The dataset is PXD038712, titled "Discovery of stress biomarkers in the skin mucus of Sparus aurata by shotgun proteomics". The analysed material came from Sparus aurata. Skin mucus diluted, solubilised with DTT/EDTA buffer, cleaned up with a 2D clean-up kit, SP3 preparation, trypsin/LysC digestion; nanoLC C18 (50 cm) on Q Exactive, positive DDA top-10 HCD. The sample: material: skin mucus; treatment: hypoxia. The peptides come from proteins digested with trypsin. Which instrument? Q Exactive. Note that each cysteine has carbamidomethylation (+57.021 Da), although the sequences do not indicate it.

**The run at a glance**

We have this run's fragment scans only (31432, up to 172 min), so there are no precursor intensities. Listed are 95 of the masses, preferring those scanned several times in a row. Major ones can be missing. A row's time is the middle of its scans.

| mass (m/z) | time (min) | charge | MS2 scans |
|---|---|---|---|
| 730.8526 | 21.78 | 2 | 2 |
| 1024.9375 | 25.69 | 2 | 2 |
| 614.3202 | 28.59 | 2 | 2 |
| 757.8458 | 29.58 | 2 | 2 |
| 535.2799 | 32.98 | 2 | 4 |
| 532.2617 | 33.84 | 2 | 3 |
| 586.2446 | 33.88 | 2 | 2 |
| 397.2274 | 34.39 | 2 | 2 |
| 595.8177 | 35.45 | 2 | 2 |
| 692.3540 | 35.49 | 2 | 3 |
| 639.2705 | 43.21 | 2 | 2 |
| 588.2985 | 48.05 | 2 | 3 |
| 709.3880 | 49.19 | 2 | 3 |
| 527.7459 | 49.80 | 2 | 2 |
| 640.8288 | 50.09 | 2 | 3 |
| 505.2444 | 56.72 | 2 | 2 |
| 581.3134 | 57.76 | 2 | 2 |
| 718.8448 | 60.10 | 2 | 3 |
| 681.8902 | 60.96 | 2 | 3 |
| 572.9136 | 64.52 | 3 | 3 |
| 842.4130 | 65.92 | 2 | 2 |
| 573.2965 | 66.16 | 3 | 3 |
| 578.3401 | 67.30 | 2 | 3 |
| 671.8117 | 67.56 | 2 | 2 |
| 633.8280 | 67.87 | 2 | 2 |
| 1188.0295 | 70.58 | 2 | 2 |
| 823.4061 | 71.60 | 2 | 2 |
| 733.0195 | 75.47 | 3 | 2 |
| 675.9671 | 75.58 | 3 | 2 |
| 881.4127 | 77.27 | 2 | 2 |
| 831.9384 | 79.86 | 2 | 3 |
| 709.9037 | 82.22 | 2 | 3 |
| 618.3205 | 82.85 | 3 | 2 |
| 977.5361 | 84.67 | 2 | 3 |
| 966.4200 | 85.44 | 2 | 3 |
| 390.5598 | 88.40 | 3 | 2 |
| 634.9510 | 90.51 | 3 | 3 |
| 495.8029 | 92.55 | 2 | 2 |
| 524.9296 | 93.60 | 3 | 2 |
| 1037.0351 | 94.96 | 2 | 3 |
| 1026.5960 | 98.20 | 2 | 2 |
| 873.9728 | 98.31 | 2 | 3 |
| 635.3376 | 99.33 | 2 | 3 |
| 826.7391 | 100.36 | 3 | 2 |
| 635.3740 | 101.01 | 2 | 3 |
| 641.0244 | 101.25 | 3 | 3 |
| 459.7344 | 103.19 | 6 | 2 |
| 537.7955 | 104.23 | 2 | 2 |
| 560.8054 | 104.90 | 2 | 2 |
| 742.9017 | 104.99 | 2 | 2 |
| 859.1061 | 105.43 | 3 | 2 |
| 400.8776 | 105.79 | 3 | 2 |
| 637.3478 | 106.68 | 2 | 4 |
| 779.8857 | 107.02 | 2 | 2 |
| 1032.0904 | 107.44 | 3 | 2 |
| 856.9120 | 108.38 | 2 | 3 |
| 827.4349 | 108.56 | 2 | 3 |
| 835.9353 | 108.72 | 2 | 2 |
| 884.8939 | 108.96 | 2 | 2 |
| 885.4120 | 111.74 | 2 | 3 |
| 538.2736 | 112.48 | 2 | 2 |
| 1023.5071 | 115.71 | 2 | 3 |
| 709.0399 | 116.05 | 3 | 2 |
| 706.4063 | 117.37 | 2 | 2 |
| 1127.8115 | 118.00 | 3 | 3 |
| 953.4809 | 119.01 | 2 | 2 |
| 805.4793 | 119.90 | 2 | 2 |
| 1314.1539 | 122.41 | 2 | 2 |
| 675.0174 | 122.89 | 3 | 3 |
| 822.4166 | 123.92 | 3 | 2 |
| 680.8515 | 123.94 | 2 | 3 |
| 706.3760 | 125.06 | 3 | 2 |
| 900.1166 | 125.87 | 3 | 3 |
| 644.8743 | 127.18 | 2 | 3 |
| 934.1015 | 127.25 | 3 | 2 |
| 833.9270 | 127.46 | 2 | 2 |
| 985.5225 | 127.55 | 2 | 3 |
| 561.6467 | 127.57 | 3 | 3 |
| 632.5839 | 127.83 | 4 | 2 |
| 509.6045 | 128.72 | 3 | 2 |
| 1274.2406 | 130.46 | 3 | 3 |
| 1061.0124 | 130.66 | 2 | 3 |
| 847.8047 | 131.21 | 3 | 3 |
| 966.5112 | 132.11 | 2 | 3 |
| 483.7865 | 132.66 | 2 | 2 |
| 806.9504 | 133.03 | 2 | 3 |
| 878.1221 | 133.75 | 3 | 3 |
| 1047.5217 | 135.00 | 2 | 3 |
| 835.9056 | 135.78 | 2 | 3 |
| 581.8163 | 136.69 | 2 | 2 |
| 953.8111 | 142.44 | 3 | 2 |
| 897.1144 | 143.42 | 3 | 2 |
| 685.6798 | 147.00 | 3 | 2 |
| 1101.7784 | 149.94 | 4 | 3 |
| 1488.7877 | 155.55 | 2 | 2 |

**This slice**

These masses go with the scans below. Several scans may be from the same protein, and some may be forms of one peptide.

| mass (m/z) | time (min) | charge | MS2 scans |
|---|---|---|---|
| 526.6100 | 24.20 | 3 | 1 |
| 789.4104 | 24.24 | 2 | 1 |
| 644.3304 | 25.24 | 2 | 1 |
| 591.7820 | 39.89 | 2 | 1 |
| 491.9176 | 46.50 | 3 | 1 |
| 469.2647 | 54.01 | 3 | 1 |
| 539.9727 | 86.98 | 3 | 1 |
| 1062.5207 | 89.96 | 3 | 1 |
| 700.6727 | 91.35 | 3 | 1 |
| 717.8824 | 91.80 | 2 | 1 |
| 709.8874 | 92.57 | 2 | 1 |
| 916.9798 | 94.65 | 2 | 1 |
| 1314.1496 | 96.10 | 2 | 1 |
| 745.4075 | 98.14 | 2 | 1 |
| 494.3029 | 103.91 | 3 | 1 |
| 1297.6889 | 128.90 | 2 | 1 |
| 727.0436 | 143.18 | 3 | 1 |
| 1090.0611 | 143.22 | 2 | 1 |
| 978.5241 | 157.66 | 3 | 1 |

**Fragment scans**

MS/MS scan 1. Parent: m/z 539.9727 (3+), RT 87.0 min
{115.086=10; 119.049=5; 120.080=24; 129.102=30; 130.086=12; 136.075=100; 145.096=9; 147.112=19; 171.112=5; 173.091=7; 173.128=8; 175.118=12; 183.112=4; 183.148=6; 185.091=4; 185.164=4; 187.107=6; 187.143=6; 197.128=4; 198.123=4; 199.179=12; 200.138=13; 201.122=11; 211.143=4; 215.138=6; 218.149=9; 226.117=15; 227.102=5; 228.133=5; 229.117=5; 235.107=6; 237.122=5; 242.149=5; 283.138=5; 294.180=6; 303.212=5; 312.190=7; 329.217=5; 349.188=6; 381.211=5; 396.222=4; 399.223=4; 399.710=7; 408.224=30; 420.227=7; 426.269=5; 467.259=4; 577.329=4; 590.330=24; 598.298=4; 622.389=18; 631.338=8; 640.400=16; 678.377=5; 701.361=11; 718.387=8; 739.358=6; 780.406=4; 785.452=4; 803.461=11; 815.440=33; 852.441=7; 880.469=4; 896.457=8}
Potential peptides:
* KLSPITYPQGLAMAK, 0.99
Peak annotations: 147.112: y1, 218.149: y2, 349.188: y3, 420.227: y4, 590.330: y6, 718.387: y7, 815.440: y8, 408.224: y8^2, 329.217: b3, 426.269: b4, 640.400: b6, 803.461: b7, 129.102: y1-18, 130.086: y1-17, 200.138: y2-18, 201.122: y2-17, 701.361: y7-17, 399.710: y8-17^2, 312.190: b3-17, 622.389: b6-18, 785.452: b7-18, 171.112: GL internal, 183.148: PI-28 internal, 185.091: SP internal, 187.143: IT-28 internal, 197.128: IT-18 internal, 198.123: PQ-28 internal, 211.143: PI internal, 215.138: IT internal, 226.117: PQ internal, 242.149: GLA internal, 283.138: PQG internal, 396.222: PQGL internal, 399.223: SPIT internal, 467.259: PQGLA internal, 598.298: PQGLAM internal, 136.075: Imm-Y

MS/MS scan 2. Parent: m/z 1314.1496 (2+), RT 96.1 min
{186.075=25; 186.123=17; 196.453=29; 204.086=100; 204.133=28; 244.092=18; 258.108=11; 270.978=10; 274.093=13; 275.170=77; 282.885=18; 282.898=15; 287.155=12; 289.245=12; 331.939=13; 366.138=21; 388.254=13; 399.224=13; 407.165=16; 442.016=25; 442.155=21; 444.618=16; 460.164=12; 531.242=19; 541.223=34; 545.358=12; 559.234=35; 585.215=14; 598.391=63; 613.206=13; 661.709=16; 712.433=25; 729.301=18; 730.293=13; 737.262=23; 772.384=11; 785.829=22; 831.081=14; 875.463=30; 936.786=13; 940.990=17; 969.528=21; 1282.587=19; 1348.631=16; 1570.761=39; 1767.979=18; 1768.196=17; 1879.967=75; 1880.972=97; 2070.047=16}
Potential peptides:
* ESENVSTPLVEQSQEEQNPLIAGK as its M+1 isotope, 0.90
Peak annotations: 204.133: y2, 275.170: y3, 388.254: y4, 598.391: y6, 712.433: y7, 969.528: y9, 1570.761: y14, 1879.967: y17, 460.164: b4, 559.234: b5, 186.123: y2-18, 442.155: b4-18, 541.223: b5-18, 729.301: b7-18, 730.293: b7-17, 531.242: a5, 399.224: STPL internal, 1880.972: y17 iso1

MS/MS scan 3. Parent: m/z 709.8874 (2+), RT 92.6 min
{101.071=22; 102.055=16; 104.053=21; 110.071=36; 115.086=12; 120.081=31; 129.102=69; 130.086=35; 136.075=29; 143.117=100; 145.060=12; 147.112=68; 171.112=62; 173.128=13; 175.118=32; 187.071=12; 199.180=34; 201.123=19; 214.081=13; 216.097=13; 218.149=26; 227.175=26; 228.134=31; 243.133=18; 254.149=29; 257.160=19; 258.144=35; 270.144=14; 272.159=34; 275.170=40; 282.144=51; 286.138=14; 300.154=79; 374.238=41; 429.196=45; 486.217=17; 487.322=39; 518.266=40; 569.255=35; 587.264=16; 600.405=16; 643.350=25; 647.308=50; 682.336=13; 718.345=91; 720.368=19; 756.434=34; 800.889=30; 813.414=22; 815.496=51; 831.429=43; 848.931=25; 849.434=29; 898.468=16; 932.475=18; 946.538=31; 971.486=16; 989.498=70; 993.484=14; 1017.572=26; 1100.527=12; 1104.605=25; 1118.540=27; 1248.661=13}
Potential peptides:
* GLGSSAMSQILVQK, 0.99
Peak annotations: 147.112: y1, 275.170: y2, 374.238: y3, 487.322: y4, 600.405: y5, 815.496: y7, 946.538: y8, 1017.572: y9, 1104.605: y10, 1248.661: y12, 171.112: b2, 228.134: b3, 129.102: y1-18, 130.086: y1-17, 257.160: y2-18, 258.144: y2-17, 143.117: a2, 101.071: Imm-Q, 104.053: Imm-M

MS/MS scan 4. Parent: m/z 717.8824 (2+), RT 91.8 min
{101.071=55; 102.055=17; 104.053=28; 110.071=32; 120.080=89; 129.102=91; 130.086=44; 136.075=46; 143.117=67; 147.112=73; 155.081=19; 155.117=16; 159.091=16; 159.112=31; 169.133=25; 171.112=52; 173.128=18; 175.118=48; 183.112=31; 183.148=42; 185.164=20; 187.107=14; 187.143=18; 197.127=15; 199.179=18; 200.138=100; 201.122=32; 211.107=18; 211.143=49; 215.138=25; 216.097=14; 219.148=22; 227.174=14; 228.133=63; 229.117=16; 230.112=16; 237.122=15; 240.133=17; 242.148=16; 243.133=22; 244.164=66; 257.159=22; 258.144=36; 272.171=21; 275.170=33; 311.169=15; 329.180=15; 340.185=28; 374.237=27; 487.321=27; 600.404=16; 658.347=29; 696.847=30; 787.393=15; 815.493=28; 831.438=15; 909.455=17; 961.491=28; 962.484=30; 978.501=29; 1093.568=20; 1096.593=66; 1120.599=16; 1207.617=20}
Relative to scan 3, the neutral mass is about 15.99 Da heavier. Shared peaks include that scan's b2, b3, y1, y2, y3, y4, y5 and y7. Shifted by that mass: scan 3's y10 to 1120.599.
Potential peptides:
* GLGSSAM(ox)SQILVQK, 0.99
Peak annotations: 147.112: y1, 275.170: y2, 374.237: y3, 487.321: y4, 600.404: y5, 815.493: y7, 1120.599: y10, 171.112: b2, 228.133: b3, 129.102: y1-18, 130.086: y1-17, 257.159: y2-18, 258.144: y2-17, 1096.593: b12-64, 143.117: a2, 200.138: a3, 311.169: SQI-18 internal, 329.180: SQI internal, 101.071: Imm-Q, 104.053: Imm-M

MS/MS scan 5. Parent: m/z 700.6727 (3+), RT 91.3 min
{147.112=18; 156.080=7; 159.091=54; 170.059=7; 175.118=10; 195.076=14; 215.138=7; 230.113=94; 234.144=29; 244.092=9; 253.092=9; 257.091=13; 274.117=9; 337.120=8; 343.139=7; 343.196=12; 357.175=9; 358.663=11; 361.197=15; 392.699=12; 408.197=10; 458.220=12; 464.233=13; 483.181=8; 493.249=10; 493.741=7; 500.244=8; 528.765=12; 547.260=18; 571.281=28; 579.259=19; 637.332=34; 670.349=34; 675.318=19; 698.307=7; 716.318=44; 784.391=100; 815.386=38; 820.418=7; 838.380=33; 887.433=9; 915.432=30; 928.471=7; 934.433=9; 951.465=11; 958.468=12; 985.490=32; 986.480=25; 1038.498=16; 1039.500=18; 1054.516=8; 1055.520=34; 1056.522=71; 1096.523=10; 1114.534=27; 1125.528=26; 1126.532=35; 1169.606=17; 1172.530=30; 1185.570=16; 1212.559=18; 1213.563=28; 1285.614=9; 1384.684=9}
Potential peptides:
* DRVEAVNMAEGIVHDTESK, 0.99
Peak annotations: 147.112: y1, 234.144: y2, 464.233: y4, 579.259: y5, 716.318: y6, 358.663: y6^2, 815.386: y7, 408.197: y7^2, 928.471: y8, 985.490: y9, 493.249: y9^2, 1114.534: y10, 1185.570: y11, 500.244: b4, 571.281: b5, 670.349: b6, 784.391: b7, 392.699: b7^2, 915.432: b8, 458.220: b8^2, 493.741: b9^2, 1172.530: b11, 1285.614: b12, 1384.684: b13, 698.307: y6-18, 1096.523: y10-18, 887.433: a8, 253.092: HD internal, 483.181: HDTE internal

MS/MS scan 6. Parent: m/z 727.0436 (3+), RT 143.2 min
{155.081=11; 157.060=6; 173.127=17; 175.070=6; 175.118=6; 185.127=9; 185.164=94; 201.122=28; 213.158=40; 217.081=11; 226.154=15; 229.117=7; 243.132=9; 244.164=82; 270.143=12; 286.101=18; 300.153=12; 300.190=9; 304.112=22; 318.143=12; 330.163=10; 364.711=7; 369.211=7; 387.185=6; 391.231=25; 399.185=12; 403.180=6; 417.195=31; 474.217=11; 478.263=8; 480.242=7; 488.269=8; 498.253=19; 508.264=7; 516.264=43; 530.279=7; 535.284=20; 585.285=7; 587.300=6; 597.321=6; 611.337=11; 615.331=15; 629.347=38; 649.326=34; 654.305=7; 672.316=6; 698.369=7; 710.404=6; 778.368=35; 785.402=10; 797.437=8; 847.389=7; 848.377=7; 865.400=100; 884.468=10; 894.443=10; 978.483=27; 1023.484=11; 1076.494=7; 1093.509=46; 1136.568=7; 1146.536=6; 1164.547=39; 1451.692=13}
Potential peptides:
* VISSELVSSLADLSENGSFPK, 0.99
Peak annotations: 244.164: y2, 391.231: y3, 478.263: y4, 535.284: y5, 649.326: y6, 778.368: y7, 865.400: y8, 978.483: y9, 1093.509: y10, 1164.547: y11, 1451.692: y14, 213.158: b2, 300.190: b3, 516.264: b5, 629.347: b6, 226.154: y2-18, 847.389: y8-18, 848.377: y8-17, 1146.536: y11-18, 369.211: b4-18, 498.253: b5-18, 611.337: b6-18, 710.404: b7-18, 797.437: b8-18, 884.468: b9-18, 185.164: a2, 488.269: a5, 157.060: SS-18 internal, 173.127: IS-28 internal, 175.070: SS internal, 185.127: LA internal, 201.122: IS internal, 217.081: SE internal, 229.117: DL internal, 243.132: EL internal, 286.101: SSE-18 internal, 300.153: LAD internal, 304.112: SSE internal, 330.163: SEL internal, 387.185: SLAD internal, 417.195: ISSE internal

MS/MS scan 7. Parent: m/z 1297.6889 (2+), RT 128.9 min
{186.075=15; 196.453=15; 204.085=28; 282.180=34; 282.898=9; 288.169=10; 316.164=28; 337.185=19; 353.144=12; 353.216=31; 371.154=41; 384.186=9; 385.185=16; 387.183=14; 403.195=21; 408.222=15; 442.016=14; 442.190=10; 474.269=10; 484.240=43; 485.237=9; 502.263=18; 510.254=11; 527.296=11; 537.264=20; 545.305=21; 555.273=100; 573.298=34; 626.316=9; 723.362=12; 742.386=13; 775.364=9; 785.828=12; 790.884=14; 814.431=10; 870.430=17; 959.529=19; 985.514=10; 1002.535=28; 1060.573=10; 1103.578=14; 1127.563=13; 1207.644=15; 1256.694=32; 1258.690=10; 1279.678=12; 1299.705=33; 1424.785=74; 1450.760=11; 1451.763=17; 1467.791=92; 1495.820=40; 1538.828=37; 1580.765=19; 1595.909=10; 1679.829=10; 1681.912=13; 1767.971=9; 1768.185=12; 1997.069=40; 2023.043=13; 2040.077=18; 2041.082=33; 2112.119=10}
Potential peptides:
* SDPALAPAFSVAPAPVTPSAQ(deam)IMRAK, 0.60
* SDPALAPAFSVAPAPVTPSAQIMR(cit)AK, 0.10
Positional isomers that this scan does not fully resolve.
Peak annotations (first sequence): 1002.535: y9, 1103.578: y10, 1299.705: y12, 1467.791: y14, 1538.828: y15, 2040.077: y20, 371.154: b4, 484.240: b5, 555.273: b6, 723.362: b8, 870.430: b9, 1127.563: b12, 985.514: y9-17, 1450.760: y14-17, 2023.043: y20-17, 353.144: b4-18, 537.264: b6-18, 282.180: PAL internal, 316.164: PAF internal, 337.185: APAP internal, 353.216: PALA internal, 403.195: PAFS internal, 502.263: PAFSV internal, 573.298: PAFSVA internal, 1451.763: y14-17 iso1, 2041.082: y20 iso1

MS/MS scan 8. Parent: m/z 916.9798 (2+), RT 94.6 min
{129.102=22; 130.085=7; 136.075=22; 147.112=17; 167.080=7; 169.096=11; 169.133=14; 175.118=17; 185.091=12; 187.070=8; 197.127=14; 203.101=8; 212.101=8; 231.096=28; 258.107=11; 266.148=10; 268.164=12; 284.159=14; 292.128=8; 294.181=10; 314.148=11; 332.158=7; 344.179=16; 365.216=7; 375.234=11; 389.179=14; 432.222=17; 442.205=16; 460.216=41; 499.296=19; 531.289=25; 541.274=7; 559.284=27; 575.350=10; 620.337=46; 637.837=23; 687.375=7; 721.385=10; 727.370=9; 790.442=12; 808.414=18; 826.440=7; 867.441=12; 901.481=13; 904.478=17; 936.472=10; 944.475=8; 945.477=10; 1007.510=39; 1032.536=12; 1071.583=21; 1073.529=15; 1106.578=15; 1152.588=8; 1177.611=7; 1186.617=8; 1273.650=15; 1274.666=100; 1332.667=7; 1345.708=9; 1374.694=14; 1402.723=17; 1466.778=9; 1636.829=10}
Potential peptides:
* VPSFGAPAVAQSTPSAAFK, 0.99
Peak annotations: 147.112: y1, 294.181: y2, 365.216: y3, 620.337: y6, 721.385: y7, 808.414: y8, 936.472: y9, 1007.510: y10, 1106.578: y11, 1177.611: y12, 1274.666: y13, 637.837: y13^2, 1345.708: y14, 1402.723: y15, 1636.829: y17, 867.441: y18^2, 197.127: b2, 284.159: b3, 559.284: b6, 727.370: b8, 826.440: b9, 129.102: y1-18, 130.085: y1-17, 266.148: b3-18, 541.274: b6-18, 169.133: a2, 531.289: a6, 167.080: PS-18 internal, 169.096: AP internal, 185.091: PS internal, 268.164: PAV internal, 292.128: SFG internal, 314.148: PSF-18 internal, 332.158: PSF internal, 389.179: PSFG internal, 460.216: PSFGA internal

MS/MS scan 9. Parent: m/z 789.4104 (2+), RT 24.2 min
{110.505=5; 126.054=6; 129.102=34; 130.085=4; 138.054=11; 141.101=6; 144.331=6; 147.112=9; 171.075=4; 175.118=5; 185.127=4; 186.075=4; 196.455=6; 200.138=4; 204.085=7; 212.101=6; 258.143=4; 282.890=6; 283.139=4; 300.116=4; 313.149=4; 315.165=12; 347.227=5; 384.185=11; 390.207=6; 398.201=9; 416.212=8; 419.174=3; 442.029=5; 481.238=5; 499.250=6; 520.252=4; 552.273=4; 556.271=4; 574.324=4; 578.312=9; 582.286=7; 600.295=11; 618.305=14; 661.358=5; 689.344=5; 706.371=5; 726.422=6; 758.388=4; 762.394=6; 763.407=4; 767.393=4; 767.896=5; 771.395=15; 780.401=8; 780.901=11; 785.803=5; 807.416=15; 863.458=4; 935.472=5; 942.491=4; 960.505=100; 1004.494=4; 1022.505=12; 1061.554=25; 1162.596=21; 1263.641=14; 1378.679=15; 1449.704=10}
Potential peptides:
* KADTTTPTTSAISAGR, 0.99
Peak annotations: 175.118: y1, 390.207: y4, 574.324: y6, 661.358: y7, 863.458: y9, 960.505: y10, 1061.554: y11, 1162.596: y12, 1263.641: y13, 1378.679: y14, 1449.704: y15, 200.138: b2, 315.165: b3, 416.212: b4, 618.305: b6, 1004.494: b10, 942.491: y10-18, 398.201: b4-18, 499.250: b5-18, 600.295: b6-18, 780.401: prec-18^2, 780.901: prec-17^2, 185.127: AI internal, 419.174: DTTT internal

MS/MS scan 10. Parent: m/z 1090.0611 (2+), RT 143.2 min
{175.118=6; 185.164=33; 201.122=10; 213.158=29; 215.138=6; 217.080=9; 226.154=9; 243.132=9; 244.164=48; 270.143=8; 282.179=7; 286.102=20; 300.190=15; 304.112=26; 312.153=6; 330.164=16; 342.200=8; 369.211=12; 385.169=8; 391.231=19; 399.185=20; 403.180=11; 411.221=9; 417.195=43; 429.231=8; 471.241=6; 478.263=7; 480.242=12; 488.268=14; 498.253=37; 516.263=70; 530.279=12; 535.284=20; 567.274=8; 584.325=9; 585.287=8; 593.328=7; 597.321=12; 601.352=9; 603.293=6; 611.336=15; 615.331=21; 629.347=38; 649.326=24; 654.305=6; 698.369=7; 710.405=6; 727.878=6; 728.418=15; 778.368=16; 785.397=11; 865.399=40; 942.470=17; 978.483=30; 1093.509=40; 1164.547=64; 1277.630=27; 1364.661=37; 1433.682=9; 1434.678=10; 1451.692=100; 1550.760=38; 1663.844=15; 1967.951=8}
The same neutral mass as scan 6, in a different charge state and at about the same time. Shared peaks include scan 6's y5, y6, y7, y8, y9, y10, y11 and y14.
Potential peptides:
* VISSELVSSLADLSENGSFPK, 0.99
Peak annotations: 244.164: y2, 391.231: y3, 478.263: y4, 535.284: y5, 649.326: y6, 778.368: y7, 865.399: y8, 978.483: y9, 1093.509: y10, 1164.547: y11, 1277.630: y12, 1364.661: y13, 1451.692: y14, 1550.760: y15, 1663.844: y16, 213.158: b2, 300.190: b3, 516.263: b5, 629.347: b6, 728.418: b7, 226.154: y2-18, 1433.682: y14-18, 1434.678: y14-17, 282.179: b3-18, 369.211: b4-18, 498.253: b5-18, 611.336: b6-18, 710.405: b7-18, 185.164: a2, 488.268: a5, 601.352: a6, 201.122: IS internal, 215.138: EL-28 internal, 217.080: SE internal, 243.132: EL internal, 286.102: SSE-18 internal, 304.112: SSE internal, 312.153: SEL-18 internal, 330.164: SEL internal, 342.200: ELV internal, 417.195: ISSE internal, 429.231: SELV internal

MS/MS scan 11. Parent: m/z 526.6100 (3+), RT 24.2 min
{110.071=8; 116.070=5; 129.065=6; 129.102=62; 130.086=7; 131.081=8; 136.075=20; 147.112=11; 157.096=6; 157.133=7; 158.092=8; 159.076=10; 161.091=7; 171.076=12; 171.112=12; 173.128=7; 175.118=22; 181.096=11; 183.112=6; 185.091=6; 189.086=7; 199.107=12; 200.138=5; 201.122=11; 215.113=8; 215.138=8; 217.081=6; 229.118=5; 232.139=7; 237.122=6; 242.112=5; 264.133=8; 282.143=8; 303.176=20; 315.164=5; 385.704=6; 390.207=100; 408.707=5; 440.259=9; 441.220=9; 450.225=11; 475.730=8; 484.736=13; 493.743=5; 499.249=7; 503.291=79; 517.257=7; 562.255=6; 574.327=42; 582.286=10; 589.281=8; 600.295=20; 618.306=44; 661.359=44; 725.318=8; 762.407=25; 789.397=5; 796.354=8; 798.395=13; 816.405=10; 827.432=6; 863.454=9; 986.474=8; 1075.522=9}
Same neutral mass as scan 9, in a different charge state and at about the same time. Shared peaks include that scan's b2, b3, b6, y1, y4, y6, y7 and y9.
Potential peptides:
* KADTTTPTTSAISAGR, 0.99
Peak annotations: 175.118: y1, 232.139: y2, 303.176: y3, 390.207: y4, 503.291: y5, 574.327: y6, 661.359: y7, 762.407: y8, 863.454: y9, 200.138: b2, 315.164: b3, 517.257: b5, 618.306: b6, 816.405: b8, 408.707: b8^2, 1075.522: b11, 158.092: y1-17, 215.113: y2-17, 183.112: b2-17, 499.249: b5-18, 600.295: b6-18, 798.395: b8-18, 450.225: b9-18^2, 986.474: b10-18, 493.743: b10-18^2, 129.065: AG internal, 131.081: SA-28 internal, 159.076: SA internal, 161.091: TS-28 internal, 171.076: TS-18 internal, 171.112: TP-28 internal, 173.128: IS-28 internal, 181.096: TP-18 internal, 189.086: TS internal, 199.107: TP internal, 201.122: IS internal, 217.081: DT internal

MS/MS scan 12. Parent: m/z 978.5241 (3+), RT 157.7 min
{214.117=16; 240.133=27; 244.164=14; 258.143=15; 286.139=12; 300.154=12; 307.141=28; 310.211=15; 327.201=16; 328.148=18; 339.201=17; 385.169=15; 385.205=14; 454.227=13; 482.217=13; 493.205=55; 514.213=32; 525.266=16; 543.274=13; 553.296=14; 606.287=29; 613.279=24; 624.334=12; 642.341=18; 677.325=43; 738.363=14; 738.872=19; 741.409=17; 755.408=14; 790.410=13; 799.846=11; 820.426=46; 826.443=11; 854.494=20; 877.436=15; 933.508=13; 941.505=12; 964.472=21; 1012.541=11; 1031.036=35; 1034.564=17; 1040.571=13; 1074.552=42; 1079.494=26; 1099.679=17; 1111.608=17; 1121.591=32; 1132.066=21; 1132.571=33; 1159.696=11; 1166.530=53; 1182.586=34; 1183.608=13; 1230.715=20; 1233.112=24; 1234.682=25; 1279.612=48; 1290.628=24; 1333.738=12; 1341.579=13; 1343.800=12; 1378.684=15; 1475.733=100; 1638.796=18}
Potential peptides:
* AVSVADVVLWAALYPVLSDSSLALGECK, 0.90
Peak annotations: 307.141: y2, 493.205: y4, 606.287: y5, 677.325: y6, 790.410: y7, 877.436: y8, 964.472: y9, 1079.494: y10, 1166.530: y11, 1279.612: y12, 1378.684: y13, 1475.733: y14, 738.363: y14^2, 1638.796: y15, 258.143: b3, 543.274: b6, 642.341: b7, 741.409: b8, 854.494: b9, 1040.571: b10, 1111.608: b11, 240.133: b3-18, 339.201: b4-18, 525.266: b6-18, 624.334: b7-18, 286.139: VAD internal, 300.154: LGE internal, 310.211: PVL internal, 385.205: VADV internal, 738.872: y14^2 iso1

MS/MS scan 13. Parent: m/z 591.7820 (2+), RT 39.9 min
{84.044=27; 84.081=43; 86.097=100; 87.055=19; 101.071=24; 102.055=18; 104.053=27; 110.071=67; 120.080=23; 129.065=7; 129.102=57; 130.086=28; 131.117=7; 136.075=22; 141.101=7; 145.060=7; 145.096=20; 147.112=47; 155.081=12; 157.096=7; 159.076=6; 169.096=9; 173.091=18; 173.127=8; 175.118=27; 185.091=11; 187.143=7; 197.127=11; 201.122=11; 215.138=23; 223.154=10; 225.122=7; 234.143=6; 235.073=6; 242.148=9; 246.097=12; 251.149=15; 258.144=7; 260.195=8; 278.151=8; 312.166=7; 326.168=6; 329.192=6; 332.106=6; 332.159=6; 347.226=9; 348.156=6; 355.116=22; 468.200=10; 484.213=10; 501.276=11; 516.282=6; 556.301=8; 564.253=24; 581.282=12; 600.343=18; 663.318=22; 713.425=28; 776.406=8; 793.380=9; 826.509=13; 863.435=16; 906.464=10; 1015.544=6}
Potential peptides:
* TAM(ox)SLVGNMSR, 0.99
Peak annotations: 175.118: y1, 564.253: y5, 663.318: y6, 776.406: y7, 863.435: y8, 173.091: b2, 155.081: b2-18, 145.096: a2, 348.156: M(ox)SL internal, 86.097: Imm-L/I, 87.055: Imm-N, 104.053: Imm-M

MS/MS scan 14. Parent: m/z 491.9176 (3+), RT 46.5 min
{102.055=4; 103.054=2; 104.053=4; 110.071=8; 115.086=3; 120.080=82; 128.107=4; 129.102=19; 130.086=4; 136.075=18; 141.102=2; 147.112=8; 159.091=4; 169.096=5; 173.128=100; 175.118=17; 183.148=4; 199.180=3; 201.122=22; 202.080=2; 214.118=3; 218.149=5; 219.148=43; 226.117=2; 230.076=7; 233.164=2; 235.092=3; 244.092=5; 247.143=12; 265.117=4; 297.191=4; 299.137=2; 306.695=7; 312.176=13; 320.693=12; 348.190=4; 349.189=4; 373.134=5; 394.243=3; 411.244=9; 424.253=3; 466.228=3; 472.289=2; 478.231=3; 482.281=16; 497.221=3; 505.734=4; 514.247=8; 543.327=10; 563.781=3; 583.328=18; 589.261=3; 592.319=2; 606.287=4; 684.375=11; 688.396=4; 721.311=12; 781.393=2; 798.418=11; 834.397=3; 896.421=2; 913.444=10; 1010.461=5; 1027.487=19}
Potential peptides:
* SLFVNDNTTAVHR, 0.99
Peak annotations: 175.118: y1, 312.176: y2, 411.244: y3, 482.281: y4, 583.328: y5, 684.375: y6, 798.418: y7, 913.444: y8, 1027.487: y9, 514.247: y9^2, 563.781: y10^2, 201.122: b2, 348.190: b3, 781.393: y7-17, 896.421: y8-17, 1010.461: y9-17, 505.734: y9-17^2, 173.128: a2, 202.080: ND-28 internal, 214.118: VN internal, 219.148: FV-28 internal, 230.076: ND internal, 247.143: FV internal, 110.071: Imm-H, 120.080: Imm-F

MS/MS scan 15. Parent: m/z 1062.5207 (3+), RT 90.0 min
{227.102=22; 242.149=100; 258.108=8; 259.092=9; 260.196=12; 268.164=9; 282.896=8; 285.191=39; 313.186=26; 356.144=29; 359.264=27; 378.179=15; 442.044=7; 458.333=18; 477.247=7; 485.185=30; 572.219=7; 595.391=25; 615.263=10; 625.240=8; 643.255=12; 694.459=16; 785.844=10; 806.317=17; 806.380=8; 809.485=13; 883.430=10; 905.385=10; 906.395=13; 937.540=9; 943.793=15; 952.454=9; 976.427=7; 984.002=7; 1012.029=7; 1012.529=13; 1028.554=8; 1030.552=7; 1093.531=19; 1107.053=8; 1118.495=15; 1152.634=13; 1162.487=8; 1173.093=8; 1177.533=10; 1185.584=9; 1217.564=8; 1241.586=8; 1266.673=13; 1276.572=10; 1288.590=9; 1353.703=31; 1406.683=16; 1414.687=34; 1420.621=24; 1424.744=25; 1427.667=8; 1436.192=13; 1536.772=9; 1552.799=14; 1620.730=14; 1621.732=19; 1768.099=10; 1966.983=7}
Potential peptides: no reliable match

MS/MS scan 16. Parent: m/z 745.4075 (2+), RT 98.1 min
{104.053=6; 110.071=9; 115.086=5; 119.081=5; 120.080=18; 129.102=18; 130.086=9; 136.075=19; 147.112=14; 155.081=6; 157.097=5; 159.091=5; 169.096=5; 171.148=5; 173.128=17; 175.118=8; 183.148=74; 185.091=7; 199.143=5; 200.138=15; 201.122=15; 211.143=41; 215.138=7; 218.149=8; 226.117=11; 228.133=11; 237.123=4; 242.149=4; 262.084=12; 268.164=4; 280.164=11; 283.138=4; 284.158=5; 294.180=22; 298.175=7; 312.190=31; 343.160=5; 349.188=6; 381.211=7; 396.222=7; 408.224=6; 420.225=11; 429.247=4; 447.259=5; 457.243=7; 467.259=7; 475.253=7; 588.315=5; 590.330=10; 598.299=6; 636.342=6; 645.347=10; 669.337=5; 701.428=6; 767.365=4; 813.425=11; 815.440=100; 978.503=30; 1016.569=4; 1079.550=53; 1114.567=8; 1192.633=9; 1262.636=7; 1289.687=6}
Against scan 1, this peptide measures about 128.10 Da lighter. Shared peaks include that scan's y1, y2, y3, y4, y6, y8 and y8^2. Moved by the same mass: that scan's b3 to 201.122 (b2 here), b4 to 298.175 (b3 here).
Potential peptides:
* LSPITYPQGLAMAK, 0.99
Peak annotations: 147.112: y1, 218.149: y2, 349.188: y3, 420.225: y4, 590.330: y6, 815.440: y8, 408.224: y8^2, 978.503: y9, 1079.550: y10, 1192.633: y11, 1289.687: y12, 645.347: y12^2, 201.122: b2, 298.175: b3, 129.102: y1-18, 130.086: y1-17, 200.138: y2-18, 636.342: y12-18^2, 280.164: b3-18, 173.128: a2, 157.097: SP-28 internal, 183.148: PI-28 internal, 185.091: SP internal, 211.143: PI internal, 215.138: IT internal, 226.117: PQ internal, 242.149: GLA internal, 283.138: PQG internal, 294.180: PIT-18 internal, 312.190: PIT internal, 396.222: PQGL internal, 467.259: PQGLA internal, 475.253: PITY internal, 598.299: PQGLAM internal, 104.053: Imm-M, 136.075: Imm-Y

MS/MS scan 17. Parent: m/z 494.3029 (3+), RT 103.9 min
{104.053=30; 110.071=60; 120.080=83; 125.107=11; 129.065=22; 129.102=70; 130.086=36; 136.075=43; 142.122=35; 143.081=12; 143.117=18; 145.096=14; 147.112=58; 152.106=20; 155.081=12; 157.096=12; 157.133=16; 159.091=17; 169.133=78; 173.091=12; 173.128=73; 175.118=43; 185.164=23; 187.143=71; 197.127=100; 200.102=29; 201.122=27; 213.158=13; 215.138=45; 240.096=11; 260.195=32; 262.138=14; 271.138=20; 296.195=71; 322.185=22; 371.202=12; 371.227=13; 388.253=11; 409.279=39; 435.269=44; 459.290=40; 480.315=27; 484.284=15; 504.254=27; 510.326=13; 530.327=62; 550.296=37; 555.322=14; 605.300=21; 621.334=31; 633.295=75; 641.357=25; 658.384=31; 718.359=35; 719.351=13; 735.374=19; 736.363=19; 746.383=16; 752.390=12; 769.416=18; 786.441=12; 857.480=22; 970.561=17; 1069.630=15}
Potential peptides:
* LTPVVLAQQAAQLK as its M+1 isotope, 0.99
Peak annotations: 147.112: y1, 260.195: y2, 388.253: y3, 459.290: y4, 530.327: y5, 658.384: y6, 786.441: y7, 857.480: y8, 970.561: y9, 1069.630: y10, 215.138: b2, 510.326: b5, 129.102: y1-18, 130.086: y1-17, 371.227: y3-17, 641.357: y6-17, 769.416: y7-17, 197.127: b2-18, 187.143: a2, 271.138: QAA internal, 296.195: PVV internal, 409.279: PVVL internal, 480.315: PVVLA internal

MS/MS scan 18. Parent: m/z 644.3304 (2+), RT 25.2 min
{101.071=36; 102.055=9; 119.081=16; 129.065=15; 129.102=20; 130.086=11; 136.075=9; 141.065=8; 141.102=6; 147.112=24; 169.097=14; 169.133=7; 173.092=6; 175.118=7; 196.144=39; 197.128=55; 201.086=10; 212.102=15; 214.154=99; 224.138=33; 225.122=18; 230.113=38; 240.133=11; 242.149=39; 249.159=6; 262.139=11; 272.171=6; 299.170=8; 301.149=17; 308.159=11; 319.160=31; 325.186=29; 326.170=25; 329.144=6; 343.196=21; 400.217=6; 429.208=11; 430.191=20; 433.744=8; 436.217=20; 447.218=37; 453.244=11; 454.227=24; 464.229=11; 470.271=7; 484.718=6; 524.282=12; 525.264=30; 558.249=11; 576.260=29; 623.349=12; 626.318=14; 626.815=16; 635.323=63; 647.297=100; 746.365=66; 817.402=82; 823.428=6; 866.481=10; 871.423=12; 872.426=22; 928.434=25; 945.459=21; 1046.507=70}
Potential peptides:
* QLTQAVAEQGDK, 0.99
Peak annotations: 147.112: y1, 262.139: y2, 319.160: y3, 447.218: y4, 576.260: y5, 647.297: y6, 746.365: y7, 817.402: y8, 945.459: y9, 1046.507: y10, 242.149: b2, 343.196: b3, 129.102: y1-18, 130.086: y1-17, 301.149: y3-18, 429.208: y4-18, 430.191: y4-17, 558.249: y5-18, 928.434: y9-17, 464.229: y9-18^2, 224.138: b2-18, 225.122: b2-17, 325.186: b3-18, 326.170: b3-17, 453.244: b4-18, 454.227: b4-17, 524.282: b5-18, 525.264: b5-17, 623.349: b6-18, 823.428: b8-18, 101.071: a1, 214.154: a2, 635.323: prec-18^2, 173.092: AE-28 internal, 201.086: AE internal, 212.102: TQ-18 internal, 230.113: TQ internal, 299.170: QAV internal, 329.144: AEQ internal, 400.217: TQAV internal, 102.055: Imm-E

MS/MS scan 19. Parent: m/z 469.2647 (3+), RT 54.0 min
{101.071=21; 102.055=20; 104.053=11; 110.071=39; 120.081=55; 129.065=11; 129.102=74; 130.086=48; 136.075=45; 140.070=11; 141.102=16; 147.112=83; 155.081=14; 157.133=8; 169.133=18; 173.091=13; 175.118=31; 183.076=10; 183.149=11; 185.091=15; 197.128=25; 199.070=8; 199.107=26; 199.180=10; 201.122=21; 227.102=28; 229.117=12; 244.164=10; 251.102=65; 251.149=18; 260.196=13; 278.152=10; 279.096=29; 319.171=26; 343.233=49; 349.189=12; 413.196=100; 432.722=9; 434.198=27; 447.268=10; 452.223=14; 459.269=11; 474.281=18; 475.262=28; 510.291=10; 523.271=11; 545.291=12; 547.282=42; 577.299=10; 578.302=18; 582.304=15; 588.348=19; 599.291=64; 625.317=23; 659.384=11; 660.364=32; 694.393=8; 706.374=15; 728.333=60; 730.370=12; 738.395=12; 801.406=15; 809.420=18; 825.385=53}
Potential peptides:
* QILHLAGQSDPVK, 0.90
Peak annotations: 147.112: y1, 343.233: y3, 545.291: y5, 730.370: y7, 801.406: y8, 129.102: y1-18, 130.086: y1-17, 474.281: b4-18, 475.262: b4-17, 588.348: b5-17, 659.384: b6-17, 523.271: b10-18^2, 101.071: a1, 110.071: Imm-H

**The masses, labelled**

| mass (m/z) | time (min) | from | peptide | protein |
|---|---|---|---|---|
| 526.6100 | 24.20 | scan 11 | KADTTTPTTSAISAGR | BRD3 |
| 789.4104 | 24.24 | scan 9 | KADTTTPTTSAISAGR | BRD3 |
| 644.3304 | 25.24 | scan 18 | QLTQAVAEQGDK | MARS1 |
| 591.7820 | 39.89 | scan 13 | TAM(ox)SLVGNMSR | PKP1 |
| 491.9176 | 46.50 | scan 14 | SLFVNDNTTAVHR | PKP1 |
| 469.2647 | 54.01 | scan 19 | QILHLAGQSDPVK | parp14rs1 |
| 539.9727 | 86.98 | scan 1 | KLSPITYPQGLAMAK | RAC1 |
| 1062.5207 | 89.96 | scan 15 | unassigned | - |
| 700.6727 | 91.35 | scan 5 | DRVEAVNMAEGIVHDTESK | HSPA9 |
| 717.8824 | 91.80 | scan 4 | GLGSSAM(ox)SQILVQK | PKP1 |
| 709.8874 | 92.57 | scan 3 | GLGSSAMSQILVQK | PKP1 |
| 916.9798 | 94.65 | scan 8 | VPSFGAPAVAQSTPSAAFK | RANBP2 |
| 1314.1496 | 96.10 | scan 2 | ESENVSTPLVEQSQEEQNPLIAGK as its M+1 isotope | RANBP2 |
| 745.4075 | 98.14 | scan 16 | LSPITYPQGLAMAK | RAC1 |
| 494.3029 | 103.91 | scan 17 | LTPVVLAQQAAQLK as its M+1 isotope | DCTN2 |
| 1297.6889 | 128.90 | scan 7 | SDPALAPAFSVAPAPVTPSAQ(deam)IMRAK (uncertain) | PKP1, if the peptide is right |
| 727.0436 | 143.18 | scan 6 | VISSELVSSLADLSENGSFPK | PKP1 |
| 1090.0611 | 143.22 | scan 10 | VISSELVSSLADLSENGSFPK | PKP1 |
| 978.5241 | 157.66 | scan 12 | AVSVADVVLWAALYPVLSDSSLALGECK | MARS1 |

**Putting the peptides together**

- Scans 1 and 16: 2 peptides of small monomeric GTPase (RAC1, A0A671XWJ7). These scans cover residues 138-152 of its 197 residues.
- Scans 2 and 8: 2 peptides of E3 SUMO-protein ligase RanBP2 (RANBP2, A0A671X3V7). These scans cover residues 1071-1089 and 1791-1814 of its 3092 residues.
- Scans 3, 4, 6, 10, 13 and 14: 4 peptides of Plakophilin 1 (PKP1, A0A671YI06). These scans cover residues 561-574, 595-605, 659-679 and 709-721 of its 727 residues. Scan 7 may belong here too.
- Scans 12 and 18: 2 peptides of Methionine--tRNA ligase, cytoplasmic (MARS1, A0A671Y775). These scans cover residues 137-164 and 874-885 of its 931 residues.